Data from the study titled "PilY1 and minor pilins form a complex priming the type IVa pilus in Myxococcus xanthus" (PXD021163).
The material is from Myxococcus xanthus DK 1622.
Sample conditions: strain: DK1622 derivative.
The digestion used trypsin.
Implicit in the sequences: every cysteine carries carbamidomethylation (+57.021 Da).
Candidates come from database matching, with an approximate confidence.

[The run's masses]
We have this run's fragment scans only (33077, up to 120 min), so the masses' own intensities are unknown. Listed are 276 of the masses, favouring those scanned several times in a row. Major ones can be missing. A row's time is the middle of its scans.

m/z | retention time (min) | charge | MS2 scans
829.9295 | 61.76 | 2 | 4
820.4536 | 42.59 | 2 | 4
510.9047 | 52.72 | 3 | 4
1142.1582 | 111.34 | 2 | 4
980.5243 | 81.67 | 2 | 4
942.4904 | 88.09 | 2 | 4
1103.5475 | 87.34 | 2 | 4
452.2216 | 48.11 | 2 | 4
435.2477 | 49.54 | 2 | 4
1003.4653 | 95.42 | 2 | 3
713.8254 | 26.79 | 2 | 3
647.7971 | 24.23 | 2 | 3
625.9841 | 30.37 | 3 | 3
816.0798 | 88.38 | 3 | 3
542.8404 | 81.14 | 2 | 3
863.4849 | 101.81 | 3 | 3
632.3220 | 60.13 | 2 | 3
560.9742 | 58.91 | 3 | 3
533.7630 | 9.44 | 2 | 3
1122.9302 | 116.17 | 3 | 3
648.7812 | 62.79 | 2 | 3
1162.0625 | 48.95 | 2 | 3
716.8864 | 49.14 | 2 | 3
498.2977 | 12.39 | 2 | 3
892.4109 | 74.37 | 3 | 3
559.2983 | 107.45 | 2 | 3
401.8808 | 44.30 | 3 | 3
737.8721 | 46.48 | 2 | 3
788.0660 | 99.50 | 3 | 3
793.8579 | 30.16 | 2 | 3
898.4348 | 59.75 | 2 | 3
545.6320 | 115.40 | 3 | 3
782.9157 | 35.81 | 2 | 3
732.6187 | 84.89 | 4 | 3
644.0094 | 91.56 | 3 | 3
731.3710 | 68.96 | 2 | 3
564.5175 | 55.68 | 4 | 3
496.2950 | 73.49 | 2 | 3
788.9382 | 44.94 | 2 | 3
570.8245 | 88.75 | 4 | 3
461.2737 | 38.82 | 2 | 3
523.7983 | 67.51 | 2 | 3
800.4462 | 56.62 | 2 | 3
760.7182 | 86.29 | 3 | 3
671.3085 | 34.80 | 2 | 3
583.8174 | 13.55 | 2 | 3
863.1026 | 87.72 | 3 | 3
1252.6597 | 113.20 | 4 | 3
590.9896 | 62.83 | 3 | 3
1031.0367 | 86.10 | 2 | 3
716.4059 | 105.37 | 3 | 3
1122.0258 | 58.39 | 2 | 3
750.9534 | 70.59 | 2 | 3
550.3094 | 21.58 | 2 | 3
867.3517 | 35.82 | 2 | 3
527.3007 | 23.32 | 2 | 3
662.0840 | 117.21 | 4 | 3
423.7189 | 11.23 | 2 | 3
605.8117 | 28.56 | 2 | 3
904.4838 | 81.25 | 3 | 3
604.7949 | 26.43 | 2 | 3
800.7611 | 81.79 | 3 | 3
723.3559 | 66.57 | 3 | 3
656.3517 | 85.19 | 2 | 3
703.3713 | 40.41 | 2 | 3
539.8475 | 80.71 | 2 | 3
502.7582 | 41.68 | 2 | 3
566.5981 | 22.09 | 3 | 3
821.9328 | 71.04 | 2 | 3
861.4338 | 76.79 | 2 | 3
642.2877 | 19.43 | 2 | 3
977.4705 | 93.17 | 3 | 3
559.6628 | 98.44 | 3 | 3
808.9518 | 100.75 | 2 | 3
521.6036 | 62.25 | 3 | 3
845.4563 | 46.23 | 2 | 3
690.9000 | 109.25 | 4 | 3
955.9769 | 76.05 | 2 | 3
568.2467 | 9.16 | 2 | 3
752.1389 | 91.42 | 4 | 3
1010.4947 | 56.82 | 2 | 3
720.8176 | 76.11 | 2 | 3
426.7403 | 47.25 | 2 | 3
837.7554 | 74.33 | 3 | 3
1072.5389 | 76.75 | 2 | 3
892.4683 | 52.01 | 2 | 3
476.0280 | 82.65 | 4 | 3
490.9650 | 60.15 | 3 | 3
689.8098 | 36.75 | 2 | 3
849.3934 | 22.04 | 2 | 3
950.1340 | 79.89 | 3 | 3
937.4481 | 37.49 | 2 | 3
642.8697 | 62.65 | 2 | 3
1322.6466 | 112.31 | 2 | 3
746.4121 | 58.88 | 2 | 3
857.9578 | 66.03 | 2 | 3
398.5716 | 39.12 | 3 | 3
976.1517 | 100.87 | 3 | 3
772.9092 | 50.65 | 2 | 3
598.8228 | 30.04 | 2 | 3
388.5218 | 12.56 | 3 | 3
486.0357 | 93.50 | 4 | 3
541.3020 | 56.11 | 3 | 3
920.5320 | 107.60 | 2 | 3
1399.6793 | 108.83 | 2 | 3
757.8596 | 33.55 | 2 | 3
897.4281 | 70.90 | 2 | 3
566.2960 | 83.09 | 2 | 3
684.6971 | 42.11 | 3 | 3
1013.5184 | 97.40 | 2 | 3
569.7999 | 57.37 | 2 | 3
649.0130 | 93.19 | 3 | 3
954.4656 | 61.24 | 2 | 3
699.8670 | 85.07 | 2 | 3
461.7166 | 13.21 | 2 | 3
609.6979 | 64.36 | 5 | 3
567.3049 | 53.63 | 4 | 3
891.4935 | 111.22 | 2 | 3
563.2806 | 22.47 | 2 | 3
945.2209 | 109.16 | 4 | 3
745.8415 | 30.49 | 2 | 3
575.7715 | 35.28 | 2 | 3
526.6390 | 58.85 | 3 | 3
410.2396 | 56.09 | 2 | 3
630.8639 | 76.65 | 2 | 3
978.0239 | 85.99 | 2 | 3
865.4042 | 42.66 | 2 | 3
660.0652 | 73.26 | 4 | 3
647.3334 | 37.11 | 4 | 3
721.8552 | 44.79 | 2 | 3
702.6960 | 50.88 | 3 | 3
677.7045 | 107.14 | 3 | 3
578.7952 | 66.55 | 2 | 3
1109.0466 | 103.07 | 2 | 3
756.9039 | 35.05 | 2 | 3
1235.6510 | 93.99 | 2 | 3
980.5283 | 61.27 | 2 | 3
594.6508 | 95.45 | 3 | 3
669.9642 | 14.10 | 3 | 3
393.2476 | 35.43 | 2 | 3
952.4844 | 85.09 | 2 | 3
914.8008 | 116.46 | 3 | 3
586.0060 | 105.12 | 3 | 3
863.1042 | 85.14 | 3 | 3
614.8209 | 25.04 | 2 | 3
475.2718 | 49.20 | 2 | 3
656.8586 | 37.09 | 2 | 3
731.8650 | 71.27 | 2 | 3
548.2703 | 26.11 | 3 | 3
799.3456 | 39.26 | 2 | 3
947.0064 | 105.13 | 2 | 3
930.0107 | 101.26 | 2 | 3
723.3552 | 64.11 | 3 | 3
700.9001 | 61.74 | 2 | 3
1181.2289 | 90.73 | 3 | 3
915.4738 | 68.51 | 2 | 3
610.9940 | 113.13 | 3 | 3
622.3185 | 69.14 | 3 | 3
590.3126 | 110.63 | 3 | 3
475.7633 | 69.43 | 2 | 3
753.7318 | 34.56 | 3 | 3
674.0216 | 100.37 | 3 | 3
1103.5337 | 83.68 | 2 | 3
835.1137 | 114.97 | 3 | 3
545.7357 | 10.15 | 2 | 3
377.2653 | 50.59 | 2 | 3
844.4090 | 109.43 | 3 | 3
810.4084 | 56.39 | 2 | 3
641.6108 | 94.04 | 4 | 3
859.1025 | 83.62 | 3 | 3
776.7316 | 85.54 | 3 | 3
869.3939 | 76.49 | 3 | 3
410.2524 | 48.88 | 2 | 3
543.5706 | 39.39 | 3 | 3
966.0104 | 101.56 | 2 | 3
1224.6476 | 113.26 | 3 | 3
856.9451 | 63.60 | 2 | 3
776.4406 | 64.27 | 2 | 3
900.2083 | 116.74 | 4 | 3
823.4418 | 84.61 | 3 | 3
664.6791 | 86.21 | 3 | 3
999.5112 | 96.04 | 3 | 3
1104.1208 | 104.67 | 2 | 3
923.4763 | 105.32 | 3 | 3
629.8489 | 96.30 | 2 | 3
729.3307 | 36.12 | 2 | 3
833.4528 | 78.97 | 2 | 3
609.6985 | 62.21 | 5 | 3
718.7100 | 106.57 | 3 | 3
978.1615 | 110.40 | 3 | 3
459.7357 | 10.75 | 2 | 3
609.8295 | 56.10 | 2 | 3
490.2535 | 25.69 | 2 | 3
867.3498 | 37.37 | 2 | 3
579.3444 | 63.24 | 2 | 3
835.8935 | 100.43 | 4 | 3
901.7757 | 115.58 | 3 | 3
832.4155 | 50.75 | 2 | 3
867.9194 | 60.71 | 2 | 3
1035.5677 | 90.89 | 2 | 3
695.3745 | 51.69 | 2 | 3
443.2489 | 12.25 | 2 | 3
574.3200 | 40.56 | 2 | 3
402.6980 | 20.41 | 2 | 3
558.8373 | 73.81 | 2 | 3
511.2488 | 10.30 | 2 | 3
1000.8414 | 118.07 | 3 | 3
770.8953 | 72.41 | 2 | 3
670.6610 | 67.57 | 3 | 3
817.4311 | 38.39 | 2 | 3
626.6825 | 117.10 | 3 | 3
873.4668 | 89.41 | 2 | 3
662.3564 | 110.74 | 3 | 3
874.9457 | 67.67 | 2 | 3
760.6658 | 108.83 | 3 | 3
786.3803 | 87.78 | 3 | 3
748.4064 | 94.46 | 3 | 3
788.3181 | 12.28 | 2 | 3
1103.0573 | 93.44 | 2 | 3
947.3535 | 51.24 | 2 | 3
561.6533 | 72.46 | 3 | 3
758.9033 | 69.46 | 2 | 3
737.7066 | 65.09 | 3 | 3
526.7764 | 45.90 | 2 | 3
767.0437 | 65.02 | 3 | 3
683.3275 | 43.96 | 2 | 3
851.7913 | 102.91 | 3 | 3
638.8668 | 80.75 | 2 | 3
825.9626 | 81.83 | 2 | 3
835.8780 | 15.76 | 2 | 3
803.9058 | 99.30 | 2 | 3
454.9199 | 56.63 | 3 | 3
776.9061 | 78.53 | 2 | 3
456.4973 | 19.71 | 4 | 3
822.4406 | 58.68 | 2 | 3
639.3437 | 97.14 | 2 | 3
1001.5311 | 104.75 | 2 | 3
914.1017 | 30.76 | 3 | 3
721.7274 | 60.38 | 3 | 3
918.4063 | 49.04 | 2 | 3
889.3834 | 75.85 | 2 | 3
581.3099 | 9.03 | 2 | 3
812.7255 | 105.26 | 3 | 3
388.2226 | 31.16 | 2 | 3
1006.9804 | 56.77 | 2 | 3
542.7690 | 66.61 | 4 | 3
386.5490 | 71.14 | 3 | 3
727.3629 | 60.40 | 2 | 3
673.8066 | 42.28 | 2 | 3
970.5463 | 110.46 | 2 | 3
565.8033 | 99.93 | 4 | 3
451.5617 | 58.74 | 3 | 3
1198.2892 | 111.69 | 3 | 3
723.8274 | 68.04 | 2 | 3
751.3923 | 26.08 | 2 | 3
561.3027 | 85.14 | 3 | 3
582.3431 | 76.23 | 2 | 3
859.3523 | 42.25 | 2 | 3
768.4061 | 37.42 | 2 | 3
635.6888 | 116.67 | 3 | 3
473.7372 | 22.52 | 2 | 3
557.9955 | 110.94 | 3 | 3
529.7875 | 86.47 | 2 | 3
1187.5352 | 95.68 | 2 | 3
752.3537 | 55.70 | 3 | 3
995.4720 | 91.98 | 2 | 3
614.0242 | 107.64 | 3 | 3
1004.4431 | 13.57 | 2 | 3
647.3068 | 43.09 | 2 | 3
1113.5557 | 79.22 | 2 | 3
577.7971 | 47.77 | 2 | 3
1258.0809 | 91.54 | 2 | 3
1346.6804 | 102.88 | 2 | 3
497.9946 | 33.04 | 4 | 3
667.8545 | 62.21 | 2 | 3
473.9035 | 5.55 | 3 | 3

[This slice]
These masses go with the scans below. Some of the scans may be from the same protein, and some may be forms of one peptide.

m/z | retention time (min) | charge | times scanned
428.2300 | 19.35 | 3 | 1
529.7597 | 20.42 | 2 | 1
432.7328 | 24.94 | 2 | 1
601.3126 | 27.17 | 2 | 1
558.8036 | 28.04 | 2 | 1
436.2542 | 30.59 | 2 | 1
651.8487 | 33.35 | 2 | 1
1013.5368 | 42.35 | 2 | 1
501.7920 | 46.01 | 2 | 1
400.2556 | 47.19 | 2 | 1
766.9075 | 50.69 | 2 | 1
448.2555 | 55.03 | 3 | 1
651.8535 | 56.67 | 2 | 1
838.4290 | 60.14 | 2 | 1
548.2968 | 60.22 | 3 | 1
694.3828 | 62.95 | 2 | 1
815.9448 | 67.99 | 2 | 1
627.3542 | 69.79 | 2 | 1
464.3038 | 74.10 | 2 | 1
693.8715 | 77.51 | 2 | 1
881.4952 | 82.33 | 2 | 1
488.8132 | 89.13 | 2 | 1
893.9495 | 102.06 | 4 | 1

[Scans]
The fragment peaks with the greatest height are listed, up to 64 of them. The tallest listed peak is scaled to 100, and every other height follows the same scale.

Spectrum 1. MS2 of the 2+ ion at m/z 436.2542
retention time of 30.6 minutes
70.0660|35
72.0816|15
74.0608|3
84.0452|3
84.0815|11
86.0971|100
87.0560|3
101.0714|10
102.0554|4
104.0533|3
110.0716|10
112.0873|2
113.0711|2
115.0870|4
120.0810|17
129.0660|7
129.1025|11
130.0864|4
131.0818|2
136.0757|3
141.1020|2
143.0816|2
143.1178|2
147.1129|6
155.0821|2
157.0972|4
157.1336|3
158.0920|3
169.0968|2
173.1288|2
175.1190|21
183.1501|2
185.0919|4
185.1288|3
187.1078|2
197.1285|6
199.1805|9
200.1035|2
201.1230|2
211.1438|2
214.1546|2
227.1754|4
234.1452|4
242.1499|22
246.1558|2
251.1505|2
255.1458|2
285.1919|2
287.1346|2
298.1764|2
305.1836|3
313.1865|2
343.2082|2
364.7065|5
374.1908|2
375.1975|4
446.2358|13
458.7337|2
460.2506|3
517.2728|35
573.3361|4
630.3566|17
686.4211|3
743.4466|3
Identified fragments: 175.1190 is y1; 375.1975 is y3; 446.2358 is y4; 517.2728 is y5; 630.3566 is y6; 743.4466 is y7; 129.0660 is b2; 242.1499 is b3; 158.0920 is y1-17; 287.1346 is y2-17; 101.0714 is a2; 214.1546 is a3; 115.0870 is AA-28 internal; 143.0816 is AA internal; 157.1336 is AL-28 internal; 185.1288 is AL internal; 199.1805 is LL-28 internal; 227.1754 is LL internal; 84.0452 is E-18 immonium; 86.0971 is L/I immonium; 102.0554 is E immonium; 112.0873 is R-17 immonium
Sequence: GALLAAAER
ID confidence: 0.99

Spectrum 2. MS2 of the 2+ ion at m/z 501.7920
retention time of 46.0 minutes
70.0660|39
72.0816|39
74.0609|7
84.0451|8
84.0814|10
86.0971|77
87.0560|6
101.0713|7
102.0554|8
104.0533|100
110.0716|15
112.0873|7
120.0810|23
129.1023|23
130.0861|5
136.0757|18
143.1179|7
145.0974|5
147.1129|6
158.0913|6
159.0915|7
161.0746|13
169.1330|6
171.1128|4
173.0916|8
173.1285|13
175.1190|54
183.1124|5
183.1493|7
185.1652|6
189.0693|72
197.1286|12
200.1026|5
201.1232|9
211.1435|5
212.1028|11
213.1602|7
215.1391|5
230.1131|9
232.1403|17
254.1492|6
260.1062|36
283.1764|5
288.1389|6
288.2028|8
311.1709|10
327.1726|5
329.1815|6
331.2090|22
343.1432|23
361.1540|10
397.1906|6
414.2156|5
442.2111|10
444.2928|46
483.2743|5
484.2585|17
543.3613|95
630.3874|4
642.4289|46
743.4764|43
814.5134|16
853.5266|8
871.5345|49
Identified fragments: 175.1190 is y1; 232.1403 is y2; 331.2090 is y3; 444.2928 is y4; 543.3613 is y5; 642.4289 is y6; 743.4764 is y7; 814.5134 is y8; 871.5345 is y9; 189.0693 is b2; 260.1062 is b3; 361.1540 is b4; 158.0913 is y1-17; 853.5266 is y9-18; 343.1432 is b4-18; 442.2111 is b5-18; 161.0746 is a2; 145.0974 is AT-28 internal; 173.0916 is AT internal; 173.1285 is TV-28 internal; 183.1124 is TV-18 internal; 185.1652 is VL-28 internal; 201.1232 is TV internal; 212.1028 is GAT-18 internal; 213.1602 is VL internal; 230.1131 is GAT internal; 329.1815 is GATV internal; 72.0816 is V immonium; 74.0609 is T immonium; 86.0971 is L/I immonium; 104.0533 is M immonium; 112.0873 is R-17 immonium
Sequence: MGATVVLVGR
ID confidence: 0.99

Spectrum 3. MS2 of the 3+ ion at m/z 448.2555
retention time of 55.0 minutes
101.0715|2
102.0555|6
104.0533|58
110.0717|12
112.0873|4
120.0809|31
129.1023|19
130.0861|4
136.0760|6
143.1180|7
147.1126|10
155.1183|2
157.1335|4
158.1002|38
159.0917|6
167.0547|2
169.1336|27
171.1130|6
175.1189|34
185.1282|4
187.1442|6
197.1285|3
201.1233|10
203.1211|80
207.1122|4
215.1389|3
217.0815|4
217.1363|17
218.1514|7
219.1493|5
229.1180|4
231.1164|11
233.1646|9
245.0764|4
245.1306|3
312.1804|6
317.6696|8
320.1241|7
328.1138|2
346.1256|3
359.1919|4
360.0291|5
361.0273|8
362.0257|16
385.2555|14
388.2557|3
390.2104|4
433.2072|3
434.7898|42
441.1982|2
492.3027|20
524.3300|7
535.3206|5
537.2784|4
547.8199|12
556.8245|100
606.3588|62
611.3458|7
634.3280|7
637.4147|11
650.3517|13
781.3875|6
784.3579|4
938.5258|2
Identified fragments: 175.1189 is y1; 385.2555 is y3; 434.7898 is y7^2; 492.3027 is y8^2; 556.8245 is y9^2; 606.3588 is y10^2; 231.1164 is b2; 524.3300 is y4-17; 637.4147 is y5-17; 547.8199 is y9-18^2; 203.1211 is a2; 187.1442 is TL-28 internal; 197.1285 is TL-18 internal; 201.1233 is VE-28 internal; 215.1389 is TL internal; 217.0815 is DT internal; 229.1180 is VE internal; 245.0764 is ED internal; 328.1138 is EDT-18 internal; 346.1256 is EDT internal; 102.0555 is E immonium; 104.0533 is M immonium; 112.0873 is R-17 immonium
Sequence: MVEDTLLRPLR
ID confidence: 0.99

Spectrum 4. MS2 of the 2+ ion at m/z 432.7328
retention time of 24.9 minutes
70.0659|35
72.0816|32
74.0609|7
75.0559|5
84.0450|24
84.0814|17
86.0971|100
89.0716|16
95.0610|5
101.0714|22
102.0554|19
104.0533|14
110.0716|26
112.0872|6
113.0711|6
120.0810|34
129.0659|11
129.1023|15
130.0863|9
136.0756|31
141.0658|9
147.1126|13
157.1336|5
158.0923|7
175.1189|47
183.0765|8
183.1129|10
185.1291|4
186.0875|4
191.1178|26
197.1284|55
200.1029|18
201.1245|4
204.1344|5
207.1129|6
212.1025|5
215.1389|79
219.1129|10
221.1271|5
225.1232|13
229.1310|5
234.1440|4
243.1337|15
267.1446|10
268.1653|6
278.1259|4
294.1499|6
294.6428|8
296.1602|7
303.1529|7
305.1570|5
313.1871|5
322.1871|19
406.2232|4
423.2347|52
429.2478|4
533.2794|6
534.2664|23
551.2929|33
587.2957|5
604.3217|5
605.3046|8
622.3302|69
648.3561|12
Identified fragments: 175.1189 is y1; 322.1871 is y2; 423.2347 is y3; 551.2929 is y4; 622.3302 is y5; 243.1337 is b2; 158.0923 is y1-17; 305.1570 is y2-17; 533.2794 is y4-18; 534.2664 is y4-17; 267.1446 is y4-18^2; 604.3217 is y5-18; 605.3046 is y5-17; 303.1529 is y5-17^2; 225.1232 is b2-18; 296.1602 is b3-18; 102.0554 is a1; 215.1389 is a2; 157.1336 is LA-28 internal; 185.1291 is LA internal; 200.1029 is AQ internal; 313.1871 is LAQ internal; 74.0609 is T immonium; 84.0450 is E-18 immonium; 86.0971 is L/I immonium; 101.0714 is Q immonium; 112.0872 is R-17 immonium; 120.0810 is F immonium
Sequence: ELAQTFR
ID confidence: 0.99

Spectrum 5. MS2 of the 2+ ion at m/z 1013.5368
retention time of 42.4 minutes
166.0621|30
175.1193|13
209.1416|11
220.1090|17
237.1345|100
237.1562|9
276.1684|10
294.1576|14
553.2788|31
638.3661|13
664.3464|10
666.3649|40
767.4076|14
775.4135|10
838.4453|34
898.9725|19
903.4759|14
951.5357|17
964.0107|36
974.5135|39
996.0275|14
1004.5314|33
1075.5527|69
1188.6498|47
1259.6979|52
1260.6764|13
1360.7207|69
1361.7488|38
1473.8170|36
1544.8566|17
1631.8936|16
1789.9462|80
Identified fragments: 175.1193 is y1; 276.1684 is y2; 775.4135 is y7; 903.4759 is y8; 974.5135 is y9; 1075.5527 is y10; 1188.6498 is y11; 1259.6979 is y12; 1360.7207 is y13; 1473.8170 is y14; 1544.8566 is y15; 1631.8936 is y16; 1789.9462 is y18; 964.0107 is y19^2; 237.1345 is b2; 294.1576 is b3; 553.2788 is b6; 666.3649 is b7; 767.4076 is b8; 838.4453 is b9; 951.5357 is b10; 209.1416 is a2; 638.3661 is a7; 1004.5314 is parent-18^2
Sequence: VHGTSALTAITAQNTQGVTR
ID confidence: 0.99

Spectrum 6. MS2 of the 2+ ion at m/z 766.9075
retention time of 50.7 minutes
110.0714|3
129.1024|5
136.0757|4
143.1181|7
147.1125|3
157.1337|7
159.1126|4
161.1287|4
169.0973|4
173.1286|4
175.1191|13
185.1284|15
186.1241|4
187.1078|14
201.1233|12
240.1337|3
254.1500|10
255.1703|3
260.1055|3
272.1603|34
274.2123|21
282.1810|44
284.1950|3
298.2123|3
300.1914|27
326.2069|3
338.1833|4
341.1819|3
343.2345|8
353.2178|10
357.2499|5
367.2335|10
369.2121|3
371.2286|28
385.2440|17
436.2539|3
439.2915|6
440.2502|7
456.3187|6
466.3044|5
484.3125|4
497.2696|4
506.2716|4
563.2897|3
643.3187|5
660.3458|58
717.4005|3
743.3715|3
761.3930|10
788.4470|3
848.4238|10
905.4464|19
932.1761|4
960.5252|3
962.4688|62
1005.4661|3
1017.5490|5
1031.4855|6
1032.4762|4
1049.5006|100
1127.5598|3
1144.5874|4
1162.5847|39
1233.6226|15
Identified fragments: 175.1191 is y1; 338.1833 is y2; 506.2716 is y4; 563.2897 is y5; 660.3458 is y6; 761.3930 is y7; 848.4238 is y8; 905.4464 is y9; 962.4688 is y10; 1049.5006 is y11; 1162.5847 is y12; 1233.6226 is y13; 187.1078 is b2; 300.1914 is b3; 371.2286 is b4; 484.3125 is b5; 643.3187 is y6-17; 1031.4855 is y11-18; 1032.4762 is y11-17; 169.0973 is b2-18; 282.1810 is b3-18; 353.2178 is b4-18; 466.3044 is b5-18; 159.1126 is a2; 343.2345 is a4; 456.3187 is a5; 157.1337 is LA-28 internal; 173.1286 is SL-28 internal; 185.1284 is LA internal; 201.1233 is SL internal; 254.1500 is SLA-18 internal; 272.1603 is SLA internal; 298.2123 is LAL internal; 385.2440 is SLAL internal; 136.0757 is Y immonium
Sequence: VSLALSGGSTPGPAYR
ID confidence: 0.99

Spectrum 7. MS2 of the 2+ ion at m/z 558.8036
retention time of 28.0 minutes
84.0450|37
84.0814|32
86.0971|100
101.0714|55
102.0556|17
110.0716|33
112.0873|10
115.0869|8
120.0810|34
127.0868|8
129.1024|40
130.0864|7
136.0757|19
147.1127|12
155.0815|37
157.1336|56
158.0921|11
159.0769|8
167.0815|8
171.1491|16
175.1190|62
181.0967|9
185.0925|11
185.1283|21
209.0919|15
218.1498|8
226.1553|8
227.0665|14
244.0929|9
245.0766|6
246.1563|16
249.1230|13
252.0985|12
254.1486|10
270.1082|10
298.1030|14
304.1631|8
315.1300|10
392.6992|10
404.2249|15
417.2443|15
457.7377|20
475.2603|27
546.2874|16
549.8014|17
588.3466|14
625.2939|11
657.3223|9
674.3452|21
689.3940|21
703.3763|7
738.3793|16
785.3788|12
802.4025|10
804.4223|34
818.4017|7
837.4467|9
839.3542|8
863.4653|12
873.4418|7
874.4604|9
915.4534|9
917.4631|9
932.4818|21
Identified fragments: 175.1190 is y1; 404.2249 is y3; 475.2603 is y4; 588.3466 is y5; 689.3940 is y6; 804.4223 is y7; 932.4818 is y8; 185.1283 is b2; 158.0921 is y1-17; 915.4534 is y8-17; 457.7377 is y8-18^2; 157.1336 is a2; 549.8014 is parent-18^2; 84.0450 is Q-17 immonium; 86.0971 is L/I immonium; 101.0714 is Q immonium; 112.0873 is R-17 immonium
Sequence: ALQDTLATQR
ID confidence: 0.99

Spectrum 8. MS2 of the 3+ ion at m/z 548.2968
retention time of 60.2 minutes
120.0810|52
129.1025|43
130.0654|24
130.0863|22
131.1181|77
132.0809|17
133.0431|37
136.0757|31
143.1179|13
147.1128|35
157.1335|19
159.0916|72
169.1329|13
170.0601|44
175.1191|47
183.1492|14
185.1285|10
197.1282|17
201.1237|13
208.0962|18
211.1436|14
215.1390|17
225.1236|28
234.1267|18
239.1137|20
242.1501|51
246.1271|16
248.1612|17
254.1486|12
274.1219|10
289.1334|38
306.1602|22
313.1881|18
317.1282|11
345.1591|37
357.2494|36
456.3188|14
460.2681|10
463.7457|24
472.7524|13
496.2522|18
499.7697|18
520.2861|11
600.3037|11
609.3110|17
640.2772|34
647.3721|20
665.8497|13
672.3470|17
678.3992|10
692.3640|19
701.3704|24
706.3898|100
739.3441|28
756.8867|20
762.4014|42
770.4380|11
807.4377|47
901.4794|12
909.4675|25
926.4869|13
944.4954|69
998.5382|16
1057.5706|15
Identified fragments: 175.1191 is y1; 496.2522 is y4; 706.3898 is y6; 807.4377 is y7; 944.4954 is y8; 472.7524 is y8^2; 609.3110 is y10^2; 665.8497 is y11^2; 701.3704 is y12^2; 242.1501 is b2; 313.1881 is b3; 926.4869 is y8-18; 463.7457 is y8-18^2; 520.2861 is y9-18^2; 600.3037 is y10-18^2; 692.3640 is y12-18^2; 756.8867 is y13-17^2; 225.1236 is b2-17; 345.1591 is ALC internal; 133.0431 is C(cam) immonium; 136.0757 is Y immonium
Sequence: LQALCIHTPLYGTR
ID confidence: 0.99

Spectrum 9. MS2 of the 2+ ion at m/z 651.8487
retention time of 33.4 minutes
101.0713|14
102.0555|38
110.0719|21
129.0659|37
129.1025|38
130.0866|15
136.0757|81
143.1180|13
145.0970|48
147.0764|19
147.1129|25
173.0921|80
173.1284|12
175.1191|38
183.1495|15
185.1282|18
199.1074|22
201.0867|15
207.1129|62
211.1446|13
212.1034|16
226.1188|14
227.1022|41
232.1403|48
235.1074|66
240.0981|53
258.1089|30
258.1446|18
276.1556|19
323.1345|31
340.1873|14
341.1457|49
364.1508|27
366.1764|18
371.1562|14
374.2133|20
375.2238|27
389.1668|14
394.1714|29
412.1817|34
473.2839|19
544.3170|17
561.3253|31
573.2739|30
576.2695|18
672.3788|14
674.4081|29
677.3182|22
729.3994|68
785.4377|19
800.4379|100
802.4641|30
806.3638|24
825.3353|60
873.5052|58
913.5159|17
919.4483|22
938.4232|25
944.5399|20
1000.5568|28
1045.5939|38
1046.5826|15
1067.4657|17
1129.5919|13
Identified fragments: 147.1129 is y1; 276.1556 is y2; 375.2238 is y3; 561.3253 is y5; 674.4081 is y6; 802.4641 is y7; 873.5052 is y8; 944.5399 is y9; 1045.5939 is y10; 258.1089 is b2; 129.1025 is y1-18; 130.0866 is y1-17; 258.1446 is y2-18; 785.4377 is y7-17; 240.0981 is b2-18; 341.1457 is b3-18; 412.1817 is b4-18; 102.0555 is a1; 101.0713 is Q immonium
Sequence: EQTAAQLSVVEK
ID confidence: 0.99
Another precursor seems to contribute: YAELGDEDAYR, charge 2, m/z 651.29; its peaks: 175.1191 is y1; 235.1074 is b2; 364.1508 is b3; 825.3353 is y7; 938.4232 is y8; 1067.4657 is y9

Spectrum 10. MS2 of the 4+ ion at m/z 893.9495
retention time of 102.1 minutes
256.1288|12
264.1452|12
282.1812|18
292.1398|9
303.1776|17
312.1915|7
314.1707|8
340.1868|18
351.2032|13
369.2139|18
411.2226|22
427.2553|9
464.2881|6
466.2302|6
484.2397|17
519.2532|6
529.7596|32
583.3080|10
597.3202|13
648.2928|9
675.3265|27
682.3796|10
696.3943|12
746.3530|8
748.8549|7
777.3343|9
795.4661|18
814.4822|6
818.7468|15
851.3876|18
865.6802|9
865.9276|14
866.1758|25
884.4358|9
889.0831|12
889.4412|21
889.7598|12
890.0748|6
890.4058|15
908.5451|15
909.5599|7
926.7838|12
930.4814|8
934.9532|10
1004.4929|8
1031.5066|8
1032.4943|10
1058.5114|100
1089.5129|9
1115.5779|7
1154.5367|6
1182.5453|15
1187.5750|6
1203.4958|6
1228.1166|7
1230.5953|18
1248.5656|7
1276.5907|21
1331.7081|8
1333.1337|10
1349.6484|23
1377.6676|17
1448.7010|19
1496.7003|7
Identified fragments: 303.1776 is y2; 519.2532 is y4; 648.2928 is y5; 777.3343 is y6; 1058.5114 is y9; 529.7596 is y9^2; 1349.6484 is y12; 675.3265 is y12^2; 1496.7003 is y13; 748.8549 is y13^2; 884.4358 is y16^2; 934.9532 is y17^2; 1089.5129 is y20^2; 1182.5453 is y22^2; 1276.5907 is y24^2; 851.3876 is y24^3; 1333.1337 is y25^2; 889.0831 is y25^3; 926.7838 is y26^3; 865.6802 is y33^4; 282.1812 is b3; 369.2139 is b4; 597.3202 is b6; 696.3943 is b7; 795.4661 is b8; 908.5451 is b9; 351.2032 is b4-18; 464.2881 is b5-18; 889.4412 is parent-18^4; 256.1288 is PAS internal; 292.1398 is PGH internal; 314.1707 is DVV internal; 411.2226 is PALE internal; 427.2553 is LDVV internal; 484.2397 is PASLD internal; 583.3080 is PASLDV internal; 865.9276 is y33^4 iso1; 866.1758 is y33^4 iso2
Sequence: LPASLDVVLLGMGEDGHTASLFPGHPALEESEQR
ID confidence: 0.99

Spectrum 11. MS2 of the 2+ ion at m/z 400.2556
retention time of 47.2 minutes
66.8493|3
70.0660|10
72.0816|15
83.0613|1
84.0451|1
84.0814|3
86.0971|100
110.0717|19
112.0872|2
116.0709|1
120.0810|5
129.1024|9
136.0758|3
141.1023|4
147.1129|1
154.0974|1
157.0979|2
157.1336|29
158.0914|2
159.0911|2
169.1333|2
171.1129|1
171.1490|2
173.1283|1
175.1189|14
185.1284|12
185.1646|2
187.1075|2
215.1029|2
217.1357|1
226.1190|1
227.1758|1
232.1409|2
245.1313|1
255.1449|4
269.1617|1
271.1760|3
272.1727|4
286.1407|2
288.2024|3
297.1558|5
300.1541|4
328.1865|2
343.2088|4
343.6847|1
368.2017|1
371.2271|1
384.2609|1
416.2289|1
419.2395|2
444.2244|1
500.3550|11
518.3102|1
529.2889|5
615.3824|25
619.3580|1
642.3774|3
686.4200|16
Identified fragments: 175.1189 is y1; 288.2024 is y2; 500.3550 is y4; 615.3824 is y5; 686.4200 is y6; 185.1284 is b2; 300.1541 is b3; 158.0914 is y1-17; 271.1760 is y2-17; 384.2609 is y3-17; 157.1336 is a2; 187.1075 is DV-28 internal; 215.1029 is DV internal; 227.1758 is LL internal; 286.1407 is ADV internal; 328.1865 is DVL internal; 72.0816 is V immonium; 86.0971 is L/I immonium; 112.0872 is R-17 immonium
Sequence: LADVLLR
ID confidence: 0.98

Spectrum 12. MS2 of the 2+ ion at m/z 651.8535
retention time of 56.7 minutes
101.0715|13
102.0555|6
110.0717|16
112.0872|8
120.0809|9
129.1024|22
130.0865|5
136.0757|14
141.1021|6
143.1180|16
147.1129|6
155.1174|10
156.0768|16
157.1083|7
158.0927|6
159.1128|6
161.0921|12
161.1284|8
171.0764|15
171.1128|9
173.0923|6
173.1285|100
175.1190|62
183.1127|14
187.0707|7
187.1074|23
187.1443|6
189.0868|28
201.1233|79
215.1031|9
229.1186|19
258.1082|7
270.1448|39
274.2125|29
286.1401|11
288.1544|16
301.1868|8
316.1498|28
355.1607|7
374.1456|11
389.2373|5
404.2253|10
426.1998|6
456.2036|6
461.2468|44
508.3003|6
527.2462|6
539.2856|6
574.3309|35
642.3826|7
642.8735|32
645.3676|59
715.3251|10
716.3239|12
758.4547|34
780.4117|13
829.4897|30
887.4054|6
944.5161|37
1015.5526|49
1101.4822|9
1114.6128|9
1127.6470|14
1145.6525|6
Identified fragments: 175.1190 is y1; 404.2253 is y4; 461.2468 is y5; 574.3309 is y6; 645.3676 is y7; 758.4547 is y8; 829.4897 is y9; 944.5161 is y10; 1015.5526 is y11; 1114.6128 is y12; 189.0868 is b2; 288.1544 is b3; 157.1083 is y1-18; 158.0927 is y1-17; 171.0764 is b2-18; 270.1448 is b3-18; 527.2462 is b6-18; 161.0921 is a2; 143.1180 is VA-28 internal; 159.1128 is SV-28 internal; 171.1128 is VA internal; 173.0923 is AT internal; 187.0707 is AD internal; 187.1074 is SV internal; 258.1082 is ADA internal; 286.1401 is VAD internal; 112.0872 is R-17 immonium
Sequence: TSVADALALGGATR
ID confidence: 0.99

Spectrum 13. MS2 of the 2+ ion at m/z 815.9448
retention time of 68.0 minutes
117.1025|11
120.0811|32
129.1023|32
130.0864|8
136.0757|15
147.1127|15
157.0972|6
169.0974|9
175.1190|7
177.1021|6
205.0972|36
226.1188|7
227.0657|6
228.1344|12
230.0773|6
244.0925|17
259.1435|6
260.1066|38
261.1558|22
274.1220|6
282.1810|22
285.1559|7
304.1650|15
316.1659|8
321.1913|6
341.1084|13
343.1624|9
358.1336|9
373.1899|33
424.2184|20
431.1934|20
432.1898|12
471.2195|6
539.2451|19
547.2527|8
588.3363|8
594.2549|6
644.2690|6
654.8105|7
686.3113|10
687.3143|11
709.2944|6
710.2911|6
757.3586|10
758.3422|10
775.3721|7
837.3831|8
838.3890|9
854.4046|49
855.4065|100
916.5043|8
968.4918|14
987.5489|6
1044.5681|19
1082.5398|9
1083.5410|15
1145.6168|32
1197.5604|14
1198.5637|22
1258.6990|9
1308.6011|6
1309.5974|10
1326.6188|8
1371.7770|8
Identified fragments: 147.1127 is y1; 588.3363 is y6; 916.5043 is y10; 987.5489 is y11; 1044.5681 is y12; 1145.6168 is y13; 1258.6990 is y14; 1371.7770 is y15; 260.1066 is b2; 373.1899 is b3; 129.1023 is y1-18; 130.0864 is y1-17
Sequence: VCLITGATGGIGLEAAK
ID confidence: 0.99
Another precursor seems to contribute: FGVQDNLPAFDYNK, charge 2, m/z 814.39; its peaks: 205.0972 is b2; 261.1558 is y2; 304.1650 is b3; 424.2184 is y3; 539.2451 is y4; 547.2527 is b5; 686.3113 is y5; 854.4046 is y7

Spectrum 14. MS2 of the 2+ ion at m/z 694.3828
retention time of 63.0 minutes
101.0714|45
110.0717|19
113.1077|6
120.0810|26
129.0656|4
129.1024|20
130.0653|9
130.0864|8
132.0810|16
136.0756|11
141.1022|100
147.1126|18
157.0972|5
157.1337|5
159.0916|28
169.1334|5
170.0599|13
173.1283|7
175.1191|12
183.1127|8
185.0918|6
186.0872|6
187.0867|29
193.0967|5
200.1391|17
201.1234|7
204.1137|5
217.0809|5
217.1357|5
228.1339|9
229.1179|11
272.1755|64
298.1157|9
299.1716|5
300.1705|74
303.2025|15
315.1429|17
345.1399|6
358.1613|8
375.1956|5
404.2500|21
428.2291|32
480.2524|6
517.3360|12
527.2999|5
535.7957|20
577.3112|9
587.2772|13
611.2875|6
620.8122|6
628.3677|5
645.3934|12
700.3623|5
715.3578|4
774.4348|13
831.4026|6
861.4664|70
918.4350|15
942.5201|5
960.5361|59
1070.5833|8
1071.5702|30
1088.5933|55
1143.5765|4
Identified fragments: 147.1126 is y1; 303.2025 is y3; 404.2500 is y4; 517.3360 is y5; 645.3934 is y6; 774.4348 is y7; 861.4664 is y8; 960.5361 is y9; 1088.5933 is y10; 300.1705 is b2; 428.2291 is b3; 527.2999 is b4; 129.1024 is y1-18; 130.0864 is y1-17; 628.3677 is y6-17; 942.5201 is y9-18; 1070.5833 is y10-18; 1071.5702 is y10-17; 535.7957 is y10-18^2; 272.1755 is a2; 157.0972 is GV internal; 200.1391 is QV-28 internal; 217.0809 is SE internal; 228.1339 is QV internal; 315.1429 is WQ internal; 345.1399 is SEQ internal; 101.0714 is Q immonium; 159.0916 is W immonium
Sequence: LWQVSEQLTGVK
ID confidence: 0.99

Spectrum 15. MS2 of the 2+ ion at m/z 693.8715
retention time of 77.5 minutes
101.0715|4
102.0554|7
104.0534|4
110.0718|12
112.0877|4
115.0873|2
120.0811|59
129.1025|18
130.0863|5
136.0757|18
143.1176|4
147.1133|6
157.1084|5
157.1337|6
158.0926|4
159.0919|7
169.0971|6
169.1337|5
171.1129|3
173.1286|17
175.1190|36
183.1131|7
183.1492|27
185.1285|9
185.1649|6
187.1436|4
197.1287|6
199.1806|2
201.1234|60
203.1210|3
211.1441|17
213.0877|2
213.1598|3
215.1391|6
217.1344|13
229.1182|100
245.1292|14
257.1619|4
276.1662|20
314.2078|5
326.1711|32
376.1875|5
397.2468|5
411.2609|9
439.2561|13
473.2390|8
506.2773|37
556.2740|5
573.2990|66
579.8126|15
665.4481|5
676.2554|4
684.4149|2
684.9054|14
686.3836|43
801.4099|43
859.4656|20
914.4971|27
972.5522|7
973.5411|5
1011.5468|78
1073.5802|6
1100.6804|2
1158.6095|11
Identified fragments: 175.1190 is y1; 276.1662 is y2; 573.2990 is y5; 686.3836 is y6; 801.4099 is y7; 914.4971 is y8; 1011.5468 is y9; 506.2773 is y9^2; 1158.6095 is y10; 579.8126 is y10^2; 229.1182 is b2; 376.1875 is b3; 473.2390 is b4; 157.1084 is y1-18; 158.0926 is y1-17; 556.2740 is y5-17; 201.1234 is a2; 169.0971 is PA internal; 183.1492 is PL-28 internal; 211.1441 is PL internal; 217.1344 is FP-28 internal; 245.1292 is FP internal; 326.1711 is PLD internal; 439.2561 is PLDL internal; 102.0554 is E immonium; 112.0877 is R-17 immonium; 120.0811 is F immonium
Sequence: VEFPLDLPAETR
ID confidence: 0.90

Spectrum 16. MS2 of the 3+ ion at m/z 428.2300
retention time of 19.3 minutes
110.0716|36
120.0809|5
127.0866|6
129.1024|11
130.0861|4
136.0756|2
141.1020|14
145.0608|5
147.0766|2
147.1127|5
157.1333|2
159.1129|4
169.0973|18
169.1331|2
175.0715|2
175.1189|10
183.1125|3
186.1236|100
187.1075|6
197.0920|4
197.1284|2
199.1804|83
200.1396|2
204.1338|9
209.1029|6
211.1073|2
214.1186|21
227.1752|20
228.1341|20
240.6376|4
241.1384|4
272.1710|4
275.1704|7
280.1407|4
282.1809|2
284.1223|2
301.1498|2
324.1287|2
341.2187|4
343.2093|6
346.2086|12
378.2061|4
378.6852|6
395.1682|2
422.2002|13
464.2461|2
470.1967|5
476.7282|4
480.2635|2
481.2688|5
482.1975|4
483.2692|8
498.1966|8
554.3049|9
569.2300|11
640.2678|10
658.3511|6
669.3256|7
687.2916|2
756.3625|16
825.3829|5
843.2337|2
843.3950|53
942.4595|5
Identified fragments: 147.1127 is y1; 204.1338 is y2; 275.1704 is y3; 346.2086 is y4; 483.2692 is y5; 554.3049 is y6; 669.3256 is y7; 756.3625 is y8; 378.6852 is y8^2; 843.3950 is y9; 422.2002 is y9^2; 942.4595 is y10; 227.1752 is b2; 341.2187 is b3; 129.1024 is y1-18; 130.0861 is y1-17; 186.1236 is y2-18; 187.1075 is y2-17; 825.3829 is y9-18; 199.1804 is a2; 147.0766 is SS-28 internal; 175.0715 is SS internal; 200.1396 is IN-28 internal; 209.1029 is AH internal; 214.1186 is NV internal; 228.1341 is IN internal; 280.1407 is AHA internal; 301.1498 is NVS internal; 324.1287 is DAH internal; 395.1682 is DAHA internal; 110.0716 is H immonium
Sequence: IINVSSDAHAAGK
ID confidence: 0.99

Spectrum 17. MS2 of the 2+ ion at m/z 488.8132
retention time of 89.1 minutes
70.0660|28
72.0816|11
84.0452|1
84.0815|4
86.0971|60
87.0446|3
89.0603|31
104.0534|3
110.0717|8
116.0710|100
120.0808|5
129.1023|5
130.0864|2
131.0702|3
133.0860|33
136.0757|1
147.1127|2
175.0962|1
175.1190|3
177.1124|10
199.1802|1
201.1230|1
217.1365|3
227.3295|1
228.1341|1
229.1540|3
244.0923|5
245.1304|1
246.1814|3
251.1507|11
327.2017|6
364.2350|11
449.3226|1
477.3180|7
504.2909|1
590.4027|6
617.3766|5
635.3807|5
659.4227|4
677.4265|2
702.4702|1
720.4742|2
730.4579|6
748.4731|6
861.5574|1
Identified fragments: 116.0710 is y1; 229.1540 is y2; 251.1507 is b2; 364.2350 is b3; 477.3180 is b4; 590.4027 is b5; 748.4731 is b7; 861.5574 is b8; 659.4227 is b6-18; 730.4579 is b7-18; 449.3226 is a4; 720.4742 is a7; 201.1230 is LS internal; 70.0660 is P immonium; 86.0971 is L/I immonium; 110.0717 is H immonium
Sequence: LHLLLSALP
ID confidence: 0.99

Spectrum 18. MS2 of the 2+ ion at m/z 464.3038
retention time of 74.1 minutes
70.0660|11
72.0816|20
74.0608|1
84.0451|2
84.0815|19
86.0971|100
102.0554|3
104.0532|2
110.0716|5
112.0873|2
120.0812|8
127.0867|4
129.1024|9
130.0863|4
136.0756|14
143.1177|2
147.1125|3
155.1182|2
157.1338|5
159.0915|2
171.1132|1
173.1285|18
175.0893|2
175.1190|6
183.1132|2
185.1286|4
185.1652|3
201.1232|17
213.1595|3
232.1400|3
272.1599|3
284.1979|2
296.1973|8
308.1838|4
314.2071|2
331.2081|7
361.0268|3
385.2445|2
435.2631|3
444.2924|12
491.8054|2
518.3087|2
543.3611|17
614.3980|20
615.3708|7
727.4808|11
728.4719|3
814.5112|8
Identified fragments: 175.1190 is y1; 232.1400 is y2; 331.2081 is y3; 444.2924 is y4; 543.3611 is y5; 614.3980 is y6; 727.4808 is y7; 814.5112 is y8; 201.1232 is b2; 314.2071 is b3; 385.2445 is b4; 183.1132 is b2-18; 296.1973 is b3-18; 173.1285 is a2; 143.1177 is AV-28 internal; 157.1338 is LA-28 internal; 171.1132 is AV internal; 185.1286 is LA internal; 185.1652 is VL-28 internal; 213.1595 is VL internal; 272.1599 is SLA internal; 284.1979 is LAV internal; 72.0816 is V immonium; 86.0971 is L/I immonium; 112.0873 is R-17 immonium
Sequence: LSLAVLVGR
ID confidence: 0.99

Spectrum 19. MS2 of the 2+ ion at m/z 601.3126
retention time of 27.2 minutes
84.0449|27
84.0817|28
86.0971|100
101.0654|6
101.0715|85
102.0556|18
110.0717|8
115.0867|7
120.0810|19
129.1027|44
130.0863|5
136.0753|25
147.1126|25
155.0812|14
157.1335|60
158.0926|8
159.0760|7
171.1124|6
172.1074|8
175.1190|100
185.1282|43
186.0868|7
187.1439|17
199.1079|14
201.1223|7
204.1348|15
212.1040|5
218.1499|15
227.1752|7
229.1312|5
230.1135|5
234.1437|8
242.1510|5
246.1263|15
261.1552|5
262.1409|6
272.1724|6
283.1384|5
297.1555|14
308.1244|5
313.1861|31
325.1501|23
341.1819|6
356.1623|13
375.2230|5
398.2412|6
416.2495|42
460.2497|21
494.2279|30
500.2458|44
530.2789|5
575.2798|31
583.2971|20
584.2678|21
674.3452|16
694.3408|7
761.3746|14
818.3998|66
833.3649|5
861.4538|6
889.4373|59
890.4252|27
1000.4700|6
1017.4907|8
Identified fragments: 175.1190 is y1; 460.2497 is y4; 575.2798 is y5; 674.3452 is y6; 761.3746 is y7; 818.3998 is y8; 889.4373 is y9; 1017.4907 is y10; 185.1282 is b2; 313.1861 is b3; 158.0926 is y1-17; 1000.4700 is y10-17; 500.2458 is y10-18^2; 157.1335 is a2; 171.1124 is AV internal; 242.1510 is LQ internal; 84.0449 is Q-17 immonium; 86.0971 is L/I immonium; 101.0715 is Q immonium
Sequence: ALQAGSVDAVDR
ID confidence: 0.99

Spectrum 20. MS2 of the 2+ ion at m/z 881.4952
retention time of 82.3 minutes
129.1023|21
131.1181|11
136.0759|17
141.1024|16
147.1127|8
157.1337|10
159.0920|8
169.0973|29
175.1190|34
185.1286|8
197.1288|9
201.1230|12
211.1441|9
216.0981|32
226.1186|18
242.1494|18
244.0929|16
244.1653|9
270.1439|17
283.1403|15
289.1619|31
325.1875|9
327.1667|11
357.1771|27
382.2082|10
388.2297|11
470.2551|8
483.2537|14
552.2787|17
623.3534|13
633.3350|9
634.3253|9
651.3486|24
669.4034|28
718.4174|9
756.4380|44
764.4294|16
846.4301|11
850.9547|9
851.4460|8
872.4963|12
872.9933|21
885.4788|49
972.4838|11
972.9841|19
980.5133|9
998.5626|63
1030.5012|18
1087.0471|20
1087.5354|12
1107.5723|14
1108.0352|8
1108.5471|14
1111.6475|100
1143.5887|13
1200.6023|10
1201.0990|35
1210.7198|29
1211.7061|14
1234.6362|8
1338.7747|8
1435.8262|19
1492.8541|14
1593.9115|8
Identified fragments: 175.1190 is y1; 289.1619 is y3; 388.2297 is y4; 669.4034 is y7; 756.4380 is y8; 885.4788 is y9; 998.5626 is y10; 1111.6475 is y11; 1210.7198 is y12; 1338.7747 is y13; 1435.8262 is y14; 718.4174 is y14^2; 1492.8541 is y15; 169.0973 is b2; 270.1439 is b3; 327.1667 is b4; 552.2787 is b6; 651.3486 is b7; 764.4294 is b8; 633.3350 is b7-18; 634.3253 is b7-17; 141.1024 is a2; 242.1494 is a3; 623.3534 is a7; 872.4963 is parent-18^2; 157.1337 is LA-28 internal; 185.1286 is LA internal; 211.1441 is PL internal; 226.1186 is PQ internal; 283.1403 is GPQ internal; 325.1875 is PQV internal; 382.2082 is GPQV internal; 872.9933 is parent-18^2 iso1
Sequence: PATGPQVLLESPLAVGGR
ID confidence: 0.99

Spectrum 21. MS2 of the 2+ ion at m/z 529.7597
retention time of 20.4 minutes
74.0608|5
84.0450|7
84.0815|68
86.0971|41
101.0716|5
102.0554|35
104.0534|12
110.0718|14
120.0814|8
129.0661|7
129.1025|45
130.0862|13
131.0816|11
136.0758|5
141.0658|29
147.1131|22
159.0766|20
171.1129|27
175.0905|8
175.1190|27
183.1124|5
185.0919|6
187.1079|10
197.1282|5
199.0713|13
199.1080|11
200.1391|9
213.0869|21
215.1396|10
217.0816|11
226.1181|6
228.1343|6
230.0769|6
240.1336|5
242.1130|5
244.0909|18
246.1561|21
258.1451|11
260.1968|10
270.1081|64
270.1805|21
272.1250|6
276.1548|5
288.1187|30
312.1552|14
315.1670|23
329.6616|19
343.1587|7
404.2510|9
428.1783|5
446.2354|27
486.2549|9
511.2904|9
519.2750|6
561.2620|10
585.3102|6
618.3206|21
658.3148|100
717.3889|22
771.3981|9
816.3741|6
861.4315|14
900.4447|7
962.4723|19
Identified fragments: 175.1190 is y1; 246.1561 is y2; 446.2354 is y4; 561.2620 is y5; 658.3148 is y6; 329.6616 is y6^2; 771.3981 is y7; 900.4447 is y8; 159.0766 is b2; 288.1187 is b3; 141.0658 is b2-18; 270.1081 is b3-18; 131.0816 is a2; 272.1250 is AEA internal; 84.0450 is E-18 immonium; 86.0971 is L/I immonium; 102.0554 is E immonium
Sequence: ASELPDAEAR
ID confidence: 0.99

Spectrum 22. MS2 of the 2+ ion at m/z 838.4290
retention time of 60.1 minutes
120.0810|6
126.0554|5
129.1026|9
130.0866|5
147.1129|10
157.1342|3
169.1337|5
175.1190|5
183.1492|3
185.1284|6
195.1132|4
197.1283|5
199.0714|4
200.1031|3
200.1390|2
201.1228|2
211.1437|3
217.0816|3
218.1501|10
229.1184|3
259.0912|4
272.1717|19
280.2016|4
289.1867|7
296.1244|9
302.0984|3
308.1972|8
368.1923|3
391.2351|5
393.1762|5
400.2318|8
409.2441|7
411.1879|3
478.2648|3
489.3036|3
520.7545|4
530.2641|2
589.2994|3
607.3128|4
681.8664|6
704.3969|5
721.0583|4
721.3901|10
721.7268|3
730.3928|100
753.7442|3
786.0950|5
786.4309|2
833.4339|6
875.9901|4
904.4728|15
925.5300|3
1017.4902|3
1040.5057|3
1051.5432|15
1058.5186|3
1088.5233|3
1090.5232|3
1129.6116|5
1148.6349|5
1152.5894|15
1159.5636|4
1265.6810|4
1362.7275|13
Identified fragments: 147.1129 is y1; 218.1501 is y2; 289.1867 is y3; 489.3036 is y5; 704.3969 is y7; 833.4339 is y8; 904.4728 is y9; 1051.5432 is y10; 1152.5894 is y11; 1265.6810 is y12; 1362.7275 is y13; 681.8664 is y13^2; 730.3928 is y14^2; 217.0816 is b2; 411.1879 is b4; 129.1026 is y1-18; 130.0866 is y1-17; 200.1390 is y2-18; 201.1228 is y2-17; 721.3901 is y14-18^2; 199.0714 is b2-18; 296.1244 is b3-18; 393.1762 is b4-18; 607.3128 is b6-18; 157.1342 is LA-28 internal; 183.1492 is PL-28 internal; 185.1284 is LA internal; 195.1132 is PP internal; 211.1437 is PL internal; 308.1972 is PPL internal; 409.2441 is PPLT internal; 120.0810 is F immonium
Sequence: ESPPLTFAESQSLAAK
ID confidence: 0.99

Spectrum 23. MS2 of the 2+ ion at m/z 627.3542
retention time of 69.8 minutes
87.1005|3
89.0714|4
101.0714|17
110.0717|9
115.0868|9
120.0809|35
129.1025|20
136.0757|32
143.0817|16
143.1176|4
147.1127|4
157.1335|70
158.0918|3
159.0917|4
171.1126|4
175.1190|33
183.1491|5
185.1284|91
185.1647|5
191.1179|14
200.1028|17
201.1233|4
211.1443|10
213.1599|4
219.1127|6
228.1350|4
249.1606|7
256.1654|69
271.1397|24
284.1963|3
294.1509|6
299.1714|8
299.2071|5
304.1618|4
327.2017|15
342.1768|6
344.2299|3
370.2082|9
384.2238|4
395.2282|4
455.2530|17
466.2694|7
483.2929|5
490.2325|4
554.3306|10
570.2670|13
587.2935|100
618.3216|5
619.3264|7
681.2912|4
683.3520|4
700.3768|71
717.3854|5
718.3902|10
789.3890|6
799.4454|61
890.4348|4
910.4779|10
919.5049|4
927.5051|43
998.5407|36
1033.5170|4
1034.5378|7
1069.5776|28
Identified fragments: 175.1190 is y1; 304.1618 is y2; 587.2935 is y4; 700.3768 is y5; 799.4454 is y6; 927.5051 is y7; 998.5407 is y8; 1069.5776 is y9; 185.1284 is b2; 256.1654 is b3; 327.2017 is b4; 554.3306 is b6; 158.0918 is y1-17; 570.2670 is y4-17; 683.3520 is y5-17; 342.1768 is y5-17^2; 910.4779 is y7-17; 157.1335 is a2; 299.2071 is a4; 115.0868 is AA-28 internal; 143.0817 is AA internal; 183.1491 is LP-28 internal; 185.1647 is VL-28 internal; 200.1028 is AQ internal; 211.1443 is LP internal; 213.1599 is VL internal; 228.1350 is QV internal; 271.1397 is AAQ internal; 299.1714 is AQV internal; 370.2082 is AAQV internal; 384.2238 is LAAQ internal; 101.0714 is Q immonium; 159.0917 is W immonium
Sequence: ALAAQVLPWER
ID confidence: 0.99

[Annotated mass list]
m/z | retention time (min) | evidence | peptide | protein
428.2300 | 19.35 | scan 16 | IINVSSDAHAAGK | Oxidoreductase, short chain dehydrogenase/reductase family (Q1DDZ7)
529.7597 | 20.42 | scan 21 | ASELPDAEAR | Metal transporter (Q1D6S9)
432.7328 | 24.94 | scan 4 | ELAQTFR | Oxidoreductase, short chain dehydrogenase/reductase family (Q1DDZ7)
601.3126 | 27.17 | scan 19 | ALQAGSVDAVDR | NRDE family protein (Q1D8K3)
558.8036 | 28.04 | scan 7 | ALQDTLATQR | pgl
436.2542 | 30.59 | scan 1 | GALLAAAER | Metal transporter (Q1D6S9)
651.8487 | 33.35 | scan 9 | EQTAAQLSVVEK | Metal transporter (Q1D6S9)
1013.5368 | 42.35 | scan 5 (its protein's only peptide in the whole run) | VHGTSALTAITAQNTQGVTR | thiD (rests on one peptide)
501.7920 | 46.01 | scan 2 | MGATVVLVGR | Oxidoreductase, short chain dehydrogenase/reductase family (Q1DDZ7)
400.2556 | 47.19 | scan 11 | LADVLLR | Metal transporter (Q1D6S9)
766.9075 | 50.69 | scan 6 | VSLALSGGSTPGPAYR | pgl
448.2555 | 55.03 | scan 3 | MVEDTLLRPLR | pgl
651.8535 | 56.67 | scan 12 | TSVADALALGGATR | Metal transporter (Q1D6S9)
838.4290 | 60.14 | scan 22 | ESPPLTFAESQSLAAK | Metal transporter (Q1D6S9)
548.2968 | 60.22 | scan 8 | LQALCIHTPLYGTR | NRDE family protein (Q1D8K3)
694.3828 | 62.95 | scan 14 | LWQVSEQLTGVK | Oxidoreductase, short chain dehydrogenase/reductase family (Q1DDZ7)
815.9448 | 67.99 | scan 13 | VCLITGATGGIGLEAAK | Oxidoreductase, short chain dehydrogenase/reductase family (Q1DDZ7)
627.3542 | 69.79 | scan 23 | ALAAQVLPWER | pgl
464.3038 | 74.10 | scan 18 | LSLAVLVGR | Metal transporter (Q1D6S9)
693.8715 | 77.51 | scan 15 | VEFPLDLPAETR | Uncharacterized protein (Q1CWV6)
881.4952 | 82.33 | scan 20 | PATGPQVLLESPLAVGGR | NRDE family protein (Q1D8K3)
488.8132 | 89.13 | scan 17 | LHLLLSALP | Metal transporter (Q1D6S9)
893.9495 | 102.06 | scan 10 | LPASLDVVLLGMGEDGHTASLFPGHPALEESEQR | pgl

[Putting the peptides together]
- Scans 1, 9, 11, 12, 17, 18, 21 and 22: 8 peptides of Metal transporter (MXAN_3447, Q1D6S9). These scans cover residues 19-34, 153-166, 195-203, 233-242, 299-307, 331-342, 354-360 and 397-405 of its 405 residues.
- Scans 2, 4, 13, 14 and 16: 5 peptides of Oxidoreductase, short chain dehydrogenase/reductase family (MXAN_0865, Q1DDZ7). These scans cover residues 5-21, 26-35, 71-77, 134-146 and 268-279 of its 280 residues.
- Scans 3, 6, 7, 10 and 23: 5 peptides of 6-phosphogluconolactonase (pgl, Q1DDR0). These scans cover residues 25-34, 36-62, 84-94 and 121-154 of its 223 residues.
- Scans 8, 19 and 20: 3 peptides of NRDE family protein (MXAN_2803, Q1D8K3). These scans cover residues 29-46, 89-100 and 214-227 of its 266 residues.